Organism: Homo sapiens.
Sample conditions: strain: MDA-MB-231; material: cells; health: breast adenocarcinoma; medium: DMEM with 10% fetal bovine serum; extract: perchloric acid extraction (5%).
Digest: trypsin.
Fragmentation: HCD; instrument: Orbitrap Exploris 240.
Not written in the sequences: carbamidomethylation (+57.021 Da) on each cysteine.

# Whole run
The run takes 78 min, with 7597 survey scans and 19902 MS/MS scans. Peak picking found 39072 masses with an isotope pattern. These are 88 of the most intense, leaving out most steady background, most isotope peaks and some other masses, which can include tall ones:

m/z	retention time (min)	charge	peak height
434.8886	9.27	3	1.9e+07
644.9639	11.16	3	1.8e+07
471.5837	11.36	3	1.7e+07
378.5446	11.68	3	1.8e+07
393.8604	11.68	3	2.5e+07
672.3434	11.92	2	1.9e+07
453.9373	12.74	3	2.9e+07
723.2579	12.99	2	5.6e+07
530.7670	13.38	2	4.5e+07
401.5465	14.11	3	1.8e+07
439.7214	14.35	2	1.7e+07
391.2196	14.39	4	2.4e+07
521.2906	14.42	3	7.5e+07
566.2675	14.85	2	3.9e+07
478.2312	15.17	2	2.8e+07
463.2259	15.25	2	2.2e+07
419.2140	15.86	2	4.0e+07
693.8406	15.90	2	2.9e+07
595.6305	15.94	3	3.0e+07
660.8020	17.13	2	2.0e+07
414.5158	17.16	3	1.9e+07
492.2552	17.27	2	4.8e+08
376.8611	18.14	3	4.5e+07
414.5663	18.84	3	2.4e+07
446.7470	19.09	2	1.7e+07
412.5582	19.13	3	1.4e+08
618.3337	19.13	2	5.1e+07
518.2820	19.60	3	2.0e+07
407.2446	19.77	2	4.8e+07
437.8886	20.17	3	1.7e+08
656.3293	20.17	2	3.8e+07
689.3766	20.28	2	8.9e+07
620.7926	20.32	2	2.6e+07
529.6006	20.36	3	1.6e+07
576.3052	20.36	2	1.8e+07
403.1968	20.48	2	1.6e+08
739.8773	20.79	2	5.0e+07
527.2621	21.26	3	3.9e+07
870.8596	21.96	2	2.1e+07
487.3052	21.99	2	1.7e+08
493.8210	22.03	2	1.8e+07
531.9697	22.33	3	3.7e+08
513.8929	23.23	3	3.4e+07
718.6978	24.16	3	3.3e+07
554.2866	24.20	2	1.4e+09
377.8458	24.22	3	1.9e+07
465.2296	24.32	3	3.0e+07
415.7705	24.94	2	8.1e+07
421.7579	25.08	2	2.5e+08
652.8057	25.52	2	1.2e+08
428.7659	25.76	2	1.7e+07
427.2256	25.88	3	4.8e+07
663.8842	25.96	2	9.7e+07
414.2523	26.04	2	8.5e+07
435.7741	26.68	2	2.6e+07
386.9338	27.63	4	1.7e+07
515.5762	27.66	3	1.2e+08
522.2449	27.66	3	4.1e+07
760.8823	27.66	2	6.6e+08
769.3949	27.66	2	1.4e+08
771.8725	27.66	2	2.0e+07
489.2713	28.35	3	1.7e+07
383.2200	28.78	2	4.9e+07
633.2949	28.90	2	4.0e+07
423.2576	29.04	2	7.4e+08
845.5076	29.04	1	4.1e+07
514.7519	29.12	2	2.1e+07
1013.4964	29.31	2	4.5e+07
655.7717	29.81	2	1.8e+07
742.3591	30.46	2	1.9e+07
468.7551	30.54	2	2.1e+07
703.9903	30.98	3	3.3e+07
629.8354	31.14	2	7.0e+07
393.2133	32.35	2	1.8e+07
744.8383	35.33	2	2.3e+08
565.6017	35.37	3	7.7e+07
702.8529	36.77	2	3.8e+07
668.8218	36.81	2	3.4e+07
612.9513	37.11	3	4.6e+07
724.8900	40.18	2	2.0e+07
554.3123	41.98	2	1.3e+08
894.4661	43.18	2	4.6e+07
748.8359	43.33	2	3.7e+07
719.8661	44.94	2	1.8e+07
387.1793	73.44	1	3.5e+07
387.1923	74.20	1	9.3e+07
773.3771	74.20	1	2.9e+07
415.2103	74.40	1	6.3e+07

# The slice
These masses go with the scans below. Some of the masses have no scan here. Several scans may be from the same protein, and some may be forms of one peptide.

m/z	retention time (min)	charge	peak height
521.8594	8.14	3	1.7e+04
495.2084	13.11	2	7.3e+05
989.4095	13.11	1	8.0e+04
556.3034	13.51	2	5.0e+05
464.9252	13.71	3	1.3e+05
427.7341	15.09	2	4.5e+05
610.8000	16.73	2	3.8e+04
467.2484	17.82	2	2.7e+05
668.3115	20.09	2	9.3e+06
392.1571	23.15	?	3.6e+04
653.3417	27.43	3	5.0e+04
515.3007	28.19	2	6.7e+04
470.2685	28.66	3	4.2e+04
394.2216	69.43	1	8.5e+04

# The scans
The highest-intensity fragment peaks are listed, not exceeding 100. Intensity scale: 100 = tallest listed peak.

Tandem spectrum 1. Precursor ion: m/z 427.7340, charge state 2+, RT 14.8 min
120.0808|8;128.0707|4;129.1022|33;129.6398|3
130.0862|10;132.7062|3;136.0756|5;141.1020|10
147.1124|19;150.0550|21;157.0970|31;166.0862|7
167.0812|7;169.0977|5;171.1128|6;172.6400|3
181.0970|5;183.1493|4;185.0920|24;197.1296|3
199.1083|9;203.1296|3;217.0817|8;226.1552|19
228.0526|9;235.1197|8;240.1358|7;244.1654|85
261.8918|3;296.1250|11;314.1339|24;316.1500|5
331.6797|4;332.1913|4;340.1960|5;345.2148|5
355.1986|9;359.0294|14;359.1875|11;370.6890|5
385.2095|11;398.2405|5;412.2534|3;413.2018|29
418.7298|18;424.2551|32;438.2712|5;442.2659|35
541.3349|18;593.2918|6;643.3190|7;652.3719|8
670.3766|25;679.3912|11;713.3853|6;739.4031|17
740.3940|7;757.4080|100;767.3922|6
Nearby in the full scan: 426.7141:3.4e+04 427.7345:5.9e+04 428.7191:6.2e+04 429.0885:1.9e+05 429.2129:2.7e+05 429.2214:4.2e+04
ID: PSEVPTPK
Confidence: 99%
Runners-up: none in contention
Protein: High mobility group protein HMG-I/HMG-Y (HMGA1, P17096)
Annotated peaks: 757.4080 y7+ | 244.1654 y2+ | 442.2659 y4+ | 129.1022 y1-H2O+ | 424.2551 y4-H2O+ | 157.0970 a2+ | 413.2018 b4+ | 670.3766 y6+ | 185.0920 b2+ | 314.1339 b3+ | 147.1124 y1+ | 226.1552 y2-H2O+ | 418.7298 precursor-H2O++ | 541.3349 y5+ | 739.4031 y7-H2O+ | 385.2095 a4+ | 296.1250 b3-H2O+ | 130.0862 y1-NH3+ | 199.1083 int. PT | 217.0817 int. SE | 652.3719 y6-H2O+ | 167.0812 b2-H2O+ | 593.2918 b6-H2O+ | 171.1128 int. PT-CO | 345.2148 y3+ | 181.0970 int. PT-H2O | 316.1500 int. SEV | 197.1296 int. VP

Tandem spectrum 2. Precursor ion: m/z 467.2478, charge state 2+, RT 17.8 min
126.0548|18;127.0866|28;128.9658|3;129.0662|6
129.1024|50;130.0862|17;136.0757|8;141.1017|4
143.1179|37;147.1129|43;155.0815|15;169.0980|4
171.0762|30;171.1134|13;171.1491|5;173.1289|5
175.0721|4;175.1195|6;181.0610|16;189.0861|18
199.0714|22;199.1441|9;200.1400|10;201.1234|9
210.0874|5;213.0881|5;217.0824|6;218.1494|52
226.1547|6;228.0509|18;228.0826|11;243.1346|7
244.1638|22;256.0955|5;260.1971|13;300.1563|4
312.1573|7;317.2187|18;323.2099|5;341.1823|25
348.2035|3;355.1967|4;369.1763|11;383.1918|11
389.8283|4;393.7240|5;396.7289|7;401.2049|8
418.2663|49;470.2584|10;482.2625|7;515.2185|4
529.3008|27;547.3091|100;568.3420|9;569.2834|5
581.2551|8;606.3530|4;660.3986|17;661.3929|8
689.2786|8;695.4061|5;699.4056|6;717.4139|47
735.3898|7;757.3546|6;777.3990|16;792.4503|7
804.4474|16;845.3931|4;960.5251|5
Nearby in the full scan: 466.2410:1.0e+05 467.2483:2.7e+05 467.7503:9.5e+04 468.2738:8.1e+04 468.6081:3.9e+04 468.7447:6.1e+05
ID: ESGLETVAK
Confidence: 99%
Runners-up: none in contention
Protein: Glucose-6-phosphate exchanger SLC37A2 (SLC37A2, Q8TED4)
Annotated peaks: 547.3091 y5+ | 218.1494 y2+ | 129.1024 y1-H2O+ | 418.2663 y4+ | 717.4139 y7+ | 147.1129 y1+ | 143.1179 int. GL-CO | 529.3008 y5-H2O+ | 199.0714 b2-H2O+ | 189.0861 a2+ | 317.2187 y3+ | 130.0862 y1-NH3+ | 660.3986 y6+ | 804.4474 y8+ | 171.1134 int. GL | 369.1763 b4-H2O+ | 200.1400 y2-H2O+ | 201.1234 y2-NH3+ | 401.2049 int. GLET | 243.1346 int. LE | 217.0824 b2+ | 699.4056 y7-H2O+ | 393.7240 y8-H2O++ | 256.0955 b3-H2O+ | 300.1563 int. GLE

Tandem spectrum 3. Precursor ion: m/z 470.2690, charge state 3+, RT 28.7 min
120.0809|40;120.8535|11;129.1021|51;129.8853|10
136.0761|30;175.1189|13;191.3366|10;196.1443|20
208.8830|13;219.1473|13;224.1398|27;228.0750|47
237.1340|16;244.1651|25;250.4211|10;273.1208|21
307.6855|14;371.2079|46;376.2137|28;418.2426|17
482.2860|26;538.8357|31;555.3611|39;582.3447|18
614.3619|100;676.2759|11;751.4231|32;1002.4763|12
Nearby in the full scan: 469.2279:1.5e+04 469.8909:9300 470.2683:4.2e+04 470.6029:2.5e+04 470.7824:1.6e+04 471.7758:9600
ID: GSTSLLVHPVSGVR
Confidence: 99%
Runners-up: none in contention
Protein: Frizzled-6 (FZD6, O60353)
Annotated peaks: 614.3619 y6+ | 751.4231 y7+ | 538.8357 y10++ | 376.2137 y7++ | 482.2860 y9++ | 582.3447 y11++ | 418.2426 y4+ | 307.6855 y6++ | 175.1189 y1+

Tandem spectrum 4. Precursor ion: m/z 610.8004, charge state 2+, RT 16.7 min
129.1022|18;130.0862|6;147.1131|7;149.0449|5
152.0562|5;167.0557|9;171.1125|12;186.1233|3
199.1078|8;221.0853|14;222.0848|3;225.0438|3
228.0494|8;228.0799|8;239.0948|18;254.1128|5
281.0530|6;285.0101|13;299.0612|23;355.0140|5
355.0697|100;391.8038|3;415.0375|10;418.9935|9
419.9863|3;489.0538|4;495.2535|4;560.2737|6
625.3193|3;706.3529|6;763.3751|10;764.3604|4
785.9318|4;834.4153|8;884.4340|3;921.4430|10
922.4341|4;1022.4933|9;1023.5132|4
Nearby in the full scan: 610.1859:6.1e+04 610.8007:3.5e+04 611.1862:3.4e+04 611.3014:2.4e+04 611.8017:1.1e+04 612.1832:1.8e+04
ID: TPTSAGPNSFNK
Confidence: 99%
Runners-up: none in contention
Protein: PEST proteolytic signal-containing nuclear protein (PCNP, Q8WW12)
Annotated peaks: 129.1022 y1-H2O+ | 171.1125 a2+ | 921.4430 y9+ | 763.3751 y7+ | 1022.4933 y10+ | 199.1078 b2+ | 834.4153 y8+ | 147.1131 y1+ | 706.3529 y6+ | 130.0862 y1-NH3+ | 560.2737 y11++ | 495.2535 y4+

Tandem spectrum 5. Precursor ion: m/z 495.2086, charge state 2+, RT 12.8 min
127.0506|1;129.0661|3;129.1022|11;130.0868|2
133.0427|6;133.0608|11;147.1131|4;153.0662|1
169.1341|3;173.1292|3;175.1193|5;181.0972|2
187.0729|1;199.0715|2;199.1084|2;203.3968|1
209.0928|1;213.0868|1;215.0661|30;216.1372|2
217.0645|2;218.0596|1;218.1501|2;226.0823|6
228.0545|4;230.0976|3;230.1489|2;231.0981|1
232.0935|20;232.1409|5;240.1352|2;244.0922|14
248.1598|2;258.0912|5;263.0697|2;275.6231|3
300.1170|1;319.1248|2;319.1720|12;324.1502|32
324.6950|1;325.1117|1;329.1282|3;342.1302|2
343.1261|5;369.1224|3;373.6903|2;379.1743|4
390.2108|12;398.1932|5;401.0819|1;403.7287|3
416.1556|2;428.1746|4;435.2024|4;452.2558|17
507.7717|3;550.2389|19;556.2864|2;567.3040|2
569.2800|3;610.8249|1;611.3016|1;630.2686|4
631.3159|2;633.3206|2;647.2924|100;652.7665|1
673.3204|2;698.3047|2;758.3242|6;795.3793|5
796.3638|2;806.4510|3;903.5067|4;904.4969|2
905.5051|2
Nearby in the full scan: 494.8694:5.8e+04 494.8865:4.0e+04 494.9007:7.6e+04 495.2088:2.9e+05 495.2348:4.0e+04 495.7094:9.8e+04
ID: [+42.0106]-GDQPCASGR
Confidence: 99%
Runners-up: none in contention
Protein: Negative regulator of P-body association (NBDY, A0A0U1RRE5)
Annotated peaks: 647.2924 y6+ | 324.1502 y6++ | 215.0661 b2+ | 550.2389 y5+ | 244.0922 int. DQ | 390.2108 y4+ | 319.1720 y3+ | 133.0427 immonium C(cam) | 758.3242 y7-NH3+ | 175.1193 y1+ | 343.1261 b3+ | 258.0912 int. PC | 232.1409 y2+ | 630.2686 y6-NH3+ | 379.1743 y7-H2O++ | 275.6231 y5++ | 329.1282 int. PCA | 230.0976 int. PC-CO | 187.0729 a2+ | 325.1117 b3-H2O+

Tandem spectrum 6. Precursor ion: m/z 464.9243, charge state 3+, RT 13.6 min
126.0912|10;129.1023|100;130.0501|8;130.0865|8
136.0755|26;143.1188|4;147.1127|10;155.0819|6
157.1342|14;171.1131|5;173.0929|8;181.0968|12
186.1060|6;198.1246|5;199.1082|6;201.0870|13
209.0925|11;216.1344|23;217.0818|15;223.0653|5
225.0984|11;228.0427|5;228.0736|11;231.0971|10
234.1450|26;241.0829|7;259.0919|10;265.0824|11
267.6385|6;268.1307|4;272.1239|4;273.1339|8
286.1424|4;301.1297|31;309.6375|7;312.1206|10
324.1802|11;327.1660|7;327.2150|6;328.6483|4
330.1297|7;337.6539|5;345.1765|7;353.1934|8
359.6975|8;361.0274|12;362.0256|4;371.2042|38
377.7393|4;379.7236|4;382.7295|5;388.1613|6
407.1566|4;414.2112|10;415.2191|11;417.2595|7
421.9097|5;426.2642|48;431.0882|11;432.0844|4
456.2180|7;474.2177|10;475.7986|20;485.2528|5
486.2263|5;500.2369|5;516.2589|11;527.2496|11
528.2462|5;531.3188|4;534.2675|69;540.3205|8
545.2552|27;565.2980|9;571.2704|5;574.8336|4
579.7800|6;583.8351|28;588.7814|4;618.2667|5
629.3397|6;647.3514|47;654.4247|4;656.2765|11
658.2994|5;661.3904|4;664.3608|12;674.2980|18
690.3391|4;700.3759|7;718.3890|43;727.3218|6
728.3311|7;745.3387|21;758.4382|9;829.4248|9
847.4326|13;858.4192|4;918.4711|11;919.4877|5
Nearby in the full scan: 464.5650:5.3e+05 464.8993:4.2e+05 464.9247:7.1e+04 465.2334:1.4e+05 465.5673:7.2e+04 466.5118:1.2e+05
ID: EPSEVPTPKRPR
Confidence: 90%
Runners-up: none in contention
Protein: High mobility group protein HMG-I/HMG-Y (HMGA1, P17096)
Annotated peaks: 426.2642 y7++ | 583.8351 y10++ | 475.7986 y8++ | 209.0925 b2-H2O+ | 540.3205 y9++ | 417.2595 y7-H2O++ | 327.2150 y5++ | 199.1082 a2+ | 421.9097 y11+++ | 531.3188 y9-H2O++ | 377.7393 y6++ | 574.8336 y10-H2O++ | 286.1424 a3+

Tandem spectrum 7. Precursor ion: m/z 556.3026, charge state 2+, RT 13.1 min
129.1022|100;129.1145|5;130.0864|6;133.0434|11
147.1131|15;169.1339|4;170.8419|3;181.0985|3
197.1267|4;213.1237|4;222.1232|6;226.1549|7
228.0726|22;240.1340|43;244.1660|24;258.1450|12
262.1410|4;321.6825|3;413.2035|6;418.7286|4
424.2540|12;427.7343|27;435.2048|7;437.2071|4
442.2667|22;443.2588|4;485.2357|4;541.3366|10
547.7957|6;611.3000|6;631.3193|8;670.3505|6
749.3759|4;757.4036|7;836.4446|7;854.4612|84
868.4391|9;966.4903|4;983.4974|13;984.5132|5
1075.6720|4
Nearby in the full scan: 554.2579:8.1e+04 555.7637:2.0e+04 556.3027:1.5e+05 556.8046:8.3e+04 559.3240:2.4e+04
Relative to scan 1, this peptide measures about 257.14 Da heavier. Recurring here: scan 1's y1+, y2+, y4+, y5+ and y7+.
ID: KEPSEVPTPK
Confidence: 99%
Runners-up: none in contention
Protein: High mobility group protein HMG-I/HMG-Y (HMGA1, P17096)
Annotated peaks: 129.1022 y1-H2O+ | 854.4612 y8+ | 240.1340 b2-H2O+ | 427.7343 y8++ | 244.1660 y2+ | 442.2667 y4+ | 147.1131 y1+ | 983.4974 y9+ | 424.2540 y4-H2O+ | 258.1450 b2+ | 541.3366 y5+ | 868.4391 b8+ | 836.4446 y8-H2O+ | 226.1549 y2-H2O+ | 757.4036 y7+ | 547.7957 precursor-NH3++ | 413.2035 int. PSEV | 611.3000 int. PSEVPT | 130.0864 y1-NH3+ | 197.1267 int. VP | 169.1339 int. VP-CO | 418.7286 y8-H2O++ | 749.3759 b7-H2O+

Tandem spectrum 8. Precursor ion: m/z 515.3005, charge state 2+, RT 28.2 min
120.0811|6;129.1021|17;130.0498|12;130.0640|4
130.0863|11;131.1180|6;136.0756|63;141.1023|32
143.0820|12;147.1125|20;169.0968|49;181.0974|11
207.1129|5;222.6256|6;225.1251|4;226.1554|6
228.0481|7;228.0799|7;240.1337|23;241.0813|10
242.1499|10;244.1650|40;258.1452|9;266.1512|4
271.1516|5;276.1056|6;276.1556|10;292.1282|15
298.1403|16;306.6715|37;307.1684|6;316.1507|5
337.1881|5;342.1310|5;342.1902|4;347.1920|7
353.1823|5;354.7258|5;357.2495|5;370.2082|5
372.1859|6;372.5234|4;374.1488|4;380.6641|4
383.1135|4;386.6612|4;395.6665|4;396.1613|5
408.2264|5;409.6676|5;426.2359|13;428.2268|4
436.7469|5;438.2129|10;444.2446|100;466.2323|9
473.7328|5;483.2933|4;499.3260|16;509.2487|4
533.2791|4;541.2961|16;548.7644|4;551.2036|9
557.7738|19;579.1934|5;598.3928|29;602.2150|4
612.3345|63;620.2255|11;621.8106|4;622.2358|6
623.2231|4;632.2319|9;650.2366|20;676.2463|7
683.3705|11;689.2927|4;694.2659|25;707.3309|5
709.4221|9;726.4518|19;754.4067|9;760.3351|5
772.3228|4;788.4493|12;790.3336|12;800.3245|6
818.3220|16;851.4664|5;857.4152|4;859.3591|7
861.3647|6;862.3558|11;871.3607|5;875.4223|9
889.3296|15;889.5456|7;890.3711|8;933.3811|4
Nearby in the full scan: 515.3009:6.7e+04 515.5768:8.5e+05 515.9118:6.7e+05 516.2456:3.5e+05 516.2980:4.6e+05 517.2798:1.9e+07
ID: QLQISIAEK
Confidence: 90%
Runners-up: none in contention
Protein: Hemicentin-1 (HMCN1, Q96RW7)
Annotated peaks: 147.1125 y1+ | 129.1021 y1-H2O+ | 788.4493 y7+ | 130.0863 y1-NH3+ | 242.1499 b2+ | 276.1556 y2+ | 258.1452 y2-H2O+ | 347.1920 y3+ | 353.1823 b3-NH3+ | 370.2082 b3+ | 483.2933 b4+ | 225.1251 b2-NH3+

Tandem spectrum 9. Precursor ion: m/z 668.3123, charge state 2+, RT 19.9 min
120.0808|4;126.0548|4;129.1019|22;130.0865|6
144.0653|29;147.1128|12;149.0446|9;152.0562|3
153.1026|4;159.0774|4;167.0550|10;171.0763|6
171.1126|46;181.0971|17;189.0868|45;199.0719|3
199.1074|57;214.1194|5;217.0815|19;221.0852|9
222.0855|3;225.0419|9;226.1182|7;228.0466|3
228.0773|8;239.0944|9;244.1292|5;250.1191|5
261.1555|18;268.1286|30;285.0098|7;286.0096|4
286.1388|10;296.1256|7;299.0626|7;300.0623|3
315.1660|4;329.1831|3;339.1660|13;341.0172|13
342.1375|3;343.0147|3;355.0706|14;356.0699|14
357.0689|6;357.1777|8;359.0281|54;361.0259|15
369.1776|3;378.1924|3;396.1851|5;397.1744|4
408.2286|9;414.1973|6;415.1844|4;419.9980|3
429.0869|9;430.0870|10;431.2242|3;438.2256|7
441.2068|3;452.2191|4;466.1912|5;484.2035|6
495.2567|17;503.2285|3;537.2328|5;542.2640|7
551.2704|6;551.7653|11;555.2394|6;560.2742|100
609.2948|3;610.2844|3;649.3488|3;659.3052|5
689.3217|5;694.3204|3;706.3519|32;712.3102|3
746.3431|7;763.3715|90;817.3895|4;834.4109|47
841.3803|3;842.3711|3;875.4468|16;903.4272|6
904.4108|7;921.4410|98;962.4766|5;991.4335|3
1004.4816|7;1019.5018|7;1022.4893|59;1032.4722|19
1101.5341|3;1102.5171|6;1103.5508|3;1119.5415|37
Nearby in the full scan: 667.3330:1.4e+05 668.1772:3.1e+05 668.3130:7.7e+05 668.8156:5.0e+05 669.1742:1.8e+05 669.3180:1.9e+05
Relative to scan 4, this peptide measures about 115.02 Da heavier. Recurring here: scan 4's y1+, y4+, y6+, y7+, y8+, y9+, y10+ and y11++.
ID: DTPTSAGPNSFNK
Confidence: 99%
Runners-up: none in contention
Protein: PEST proteolytic signal-containing nuclear protein (PCNP, Q8WW12)
Annotated peaks: 560.2742 y11++ | 921.4410 y9+ | 763.3715 y7+ | 1022.4893 y10+ | 199.1074 int. TP | 834.4109 y8+ | 171.1126 int. TP-CO | 189.0868 a2+ | 1119.5415 y11+ | 706.3519 y6+ | 129.1019 y1-H2O+ | 217.0815 b2+ | 261.1555 y2+ | 495.2567 y4+ | 181.0971 int. TP-H2O | 147.1128 y1+ | 551.7653 y11-NH3++ | 286.1388 a3+ | 357.1777 int. PTSA | 296.1256 b3-H2O+ | 904.4108 y9-NH3+ | 746.3431 y7-NH3+ | 1004.4816 y10-H2O+ | 226.1182 int. AGP | 551.2704 y11-H2O++ | 555.2394 b6-H2O+ | 484.2035 b5-H2O+ | 1102.5171 y11-NH3+ | 903.4272 y9-H2O+ | 130.0865 y1-NH3+ | 414.1973 int. PTSAG | 689.3217 y6-NH3+ | 244.1292 y2-NH3+ | 659.3052 precursor-H2O++ | 817.3895 y8-NH3+ | 120.0808 immonium F | 159.0774 int. SA | 397.1744 b4-H2O+ | 452.2191 y9-H2O++ | 415.1844 b4+ | 1101.5341 y11-H2O+ | 199.0719 b2-H2O+ | 609.2948 y5+
Looks chimeric with: GGVTGSPEASISGSK [z=2] - 214.1194 b3+ | 315.1660 b4+ | 649.3488 y7+ | 875.4468 y9+ | 962.4766 y10+ | 1019.5018 y11+

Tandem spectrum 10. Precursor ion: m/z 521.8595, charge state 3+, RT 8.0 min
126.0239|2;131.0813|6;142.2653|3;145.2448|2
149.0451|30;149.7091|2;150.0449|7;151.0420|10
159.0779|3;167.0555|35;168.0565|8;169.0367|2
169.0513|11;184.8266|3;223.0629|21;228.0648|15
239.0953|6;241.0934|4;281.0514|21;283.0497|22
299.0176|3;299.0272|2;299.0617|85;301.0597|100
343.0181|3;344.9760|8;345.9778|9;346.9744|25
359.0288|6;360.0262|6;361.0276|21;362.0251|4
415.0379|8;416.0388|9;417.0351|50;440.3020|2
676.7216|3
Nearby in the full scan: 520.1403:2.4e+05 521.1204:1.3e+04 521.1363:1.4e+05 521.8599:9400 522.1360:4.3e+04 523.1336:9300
ID: no peptide assigned

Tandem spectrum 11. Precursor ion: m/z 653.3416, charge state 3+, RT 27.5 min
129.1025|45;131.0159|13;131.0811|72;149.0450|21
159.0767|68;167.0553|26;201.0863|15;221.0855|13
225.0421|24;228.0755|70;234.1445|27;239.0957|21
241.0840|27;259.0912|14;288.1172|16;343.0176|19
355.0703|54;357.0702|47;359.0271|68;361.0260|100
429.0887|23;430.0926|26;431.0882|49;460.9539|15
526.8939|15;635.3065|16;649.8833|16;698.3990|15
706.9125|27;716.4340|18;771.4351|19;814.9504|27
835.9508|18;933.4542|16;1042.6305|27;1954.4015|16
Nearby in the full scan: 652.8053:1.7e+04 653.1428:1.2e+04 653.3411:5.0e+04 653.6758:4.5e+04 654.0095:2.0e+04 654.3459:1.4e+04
ID: SAEEEAADLPTKPTK[+43.0058]ISK
Confidence: 35%
Runners-up: none in contention
Protein: PEST proteolytic signal-containing nuclear protein (PCNP, Q8WW12), if the peptide is right
Annotated peaks: 131.0811 a2+ | 159.0767 b2+ | 129.1025 y1-H2O+ | 234.1445 y2+ | 1042.6305 y9+ | 706.9125 y13++ | 771.4351 y14++ | 835.9508 y15++ | 716.4340 y6+ | 288.1172 b3+ | 698.3990 y13-NH3++

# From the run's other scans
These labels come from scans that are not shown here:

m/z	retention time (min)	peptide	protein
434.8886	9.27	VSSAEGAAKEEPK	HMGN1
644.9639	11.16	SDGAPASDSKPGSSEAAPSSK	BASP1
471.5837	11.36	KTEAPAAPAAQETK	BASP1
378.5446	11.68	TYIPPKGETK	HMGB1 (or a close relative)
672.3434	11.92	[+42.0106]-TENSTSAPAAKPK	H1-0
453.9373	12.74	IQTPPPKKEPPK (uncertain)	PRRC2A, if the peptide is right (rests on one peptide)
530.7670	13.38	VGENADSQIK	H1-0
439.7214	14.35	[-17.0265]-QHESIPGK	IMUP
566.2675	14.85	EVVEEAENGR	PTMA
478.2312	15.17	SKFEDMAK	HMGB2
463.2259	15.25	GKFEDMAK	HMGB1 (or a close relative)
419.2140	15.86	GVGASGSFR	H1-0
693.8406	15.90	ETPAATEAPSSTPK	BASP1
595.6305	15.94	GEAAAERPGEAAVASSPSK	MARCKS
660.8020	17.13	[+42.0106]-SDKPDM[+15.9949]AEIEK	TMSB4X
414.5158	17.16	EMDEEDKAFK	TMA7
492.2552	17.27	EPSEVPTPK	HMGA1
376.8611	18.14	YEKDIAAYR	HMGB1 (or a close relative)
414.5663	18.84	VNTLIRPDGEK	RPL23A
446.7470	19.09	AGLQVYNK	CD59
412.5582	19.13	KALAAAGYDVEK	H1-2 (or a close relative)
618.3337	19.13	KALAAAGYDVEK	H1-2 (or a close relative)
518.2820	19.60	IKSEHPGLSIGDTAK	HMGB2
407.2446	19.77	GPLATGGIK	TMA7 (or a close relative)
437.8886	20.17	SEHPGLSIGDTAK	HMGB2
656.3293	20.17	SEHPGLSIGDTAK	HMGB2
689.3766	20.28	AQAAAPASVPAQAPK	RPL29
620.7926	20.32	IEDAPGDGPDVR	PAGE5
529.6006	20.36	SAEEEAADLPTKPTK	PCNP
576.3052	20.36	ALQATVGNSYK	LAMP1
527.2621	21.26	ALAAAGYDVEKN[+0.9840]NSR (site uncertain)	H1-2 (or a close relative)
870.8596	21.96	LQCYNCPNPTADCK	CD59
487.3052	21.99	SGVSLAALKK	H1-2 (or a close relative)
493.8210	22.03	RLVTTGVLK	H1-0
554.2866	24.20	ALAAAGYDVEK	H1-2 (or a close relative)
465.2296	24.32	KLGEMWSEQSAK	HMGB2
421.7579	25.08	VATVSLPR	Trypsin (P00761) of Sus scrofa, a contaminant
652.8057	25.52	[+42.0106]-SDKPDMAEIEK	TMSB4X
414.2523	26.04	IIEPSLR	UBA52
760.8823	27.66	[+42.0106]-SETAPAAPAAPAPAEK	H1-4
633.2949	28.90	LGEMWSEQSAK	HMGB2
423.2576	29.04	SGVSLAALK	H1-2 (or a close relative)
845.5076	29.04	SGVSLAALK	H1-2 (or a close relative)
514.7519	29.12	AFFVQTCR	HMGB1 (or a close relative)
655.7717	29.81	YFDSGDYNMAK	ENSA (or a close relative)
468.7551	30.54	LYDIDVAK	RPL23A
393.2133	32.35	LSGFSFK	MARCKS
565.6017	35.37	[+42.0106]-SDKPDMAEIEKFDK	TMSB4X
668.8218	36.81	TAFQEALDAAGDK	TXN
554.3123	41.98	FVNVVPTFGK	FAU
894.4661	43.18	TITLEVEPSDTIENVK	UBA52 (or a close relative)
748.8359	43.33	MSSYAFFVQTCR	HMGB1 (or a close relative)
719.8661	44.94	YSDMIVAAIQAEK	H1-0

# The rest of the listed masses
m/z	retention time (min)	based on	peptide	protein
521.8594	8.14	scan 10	unknown	-
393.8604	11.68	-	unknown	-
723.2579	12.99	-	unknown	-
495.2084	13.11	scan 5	[+42.0106]-GDQPCASGR	NBDY
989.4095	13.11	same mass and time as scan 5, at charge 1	[+42.0106]-GDQPCASGR	NBDY
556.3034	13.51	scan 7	KEPSEVPTPK	HMGA1
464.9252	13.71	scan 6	EPSEVPTPKRPR	HMGA1
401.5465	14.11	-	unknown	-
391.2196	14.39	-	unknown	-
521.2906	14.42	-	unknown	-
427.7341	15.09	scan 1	PSEVPTPK	HMGA1
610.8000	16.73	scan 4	TPTSAGPNSFNK	PCNP
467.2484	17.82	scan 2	ESGLETVAK	SLC37A2
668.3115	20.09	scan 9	DTPTSAGPNSFNK	PCNP
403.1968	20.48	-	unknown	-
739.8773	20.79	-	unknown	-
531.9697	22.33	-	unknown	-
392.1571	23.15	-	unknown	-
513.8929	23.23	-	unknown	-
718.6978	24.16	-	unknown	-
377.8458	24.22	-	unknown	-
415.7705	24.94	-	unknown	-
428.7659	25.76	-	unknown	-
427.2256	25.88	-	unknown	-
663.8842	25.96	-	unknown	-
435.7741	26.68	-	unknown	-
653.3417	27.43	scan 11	SAEEEAADLPTKPTK[+43.0058]ISK (only a guess)	PCNP, if the peptide is right
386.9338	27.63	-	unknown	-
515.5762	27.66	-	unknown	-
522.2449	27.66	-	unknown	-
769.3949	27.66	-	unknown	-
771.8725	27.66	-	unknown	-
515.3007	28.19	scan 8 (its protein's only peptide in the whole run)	QLQISIAEK	HMCN1 (rests on one peptide)
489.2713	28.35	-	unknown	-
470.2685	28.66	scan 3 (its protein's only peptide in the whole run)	GSTSLLVHPVSGVR	FZD6 (rests on one peptide)
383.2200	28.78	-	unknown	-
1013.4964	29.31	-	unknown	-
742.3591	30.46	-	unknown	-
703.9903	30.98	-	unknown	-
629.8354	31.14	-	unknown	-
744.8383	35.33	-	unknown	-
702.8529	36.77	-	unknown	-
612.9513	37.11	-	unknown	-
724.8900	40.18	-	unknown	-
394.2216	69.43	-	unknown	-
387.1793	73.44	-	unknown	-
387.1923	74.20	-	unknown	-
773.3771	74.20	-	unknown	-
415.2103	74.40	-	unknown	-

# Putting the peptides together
- Scans 1, 6 and 7: 3 peptides of High mobility group protein HMG-I/HMG-Y (HMGA1, P17096). These scans cover residues 46-58 of its 107 residues.
- Scans 4 and 9: 2 peptides of PEST proteolytic signal-containing nuclear protein (PCNP, Q8WW12). These scans cover residues 138-150 of its 178 residues. Scan 11 may belong here too.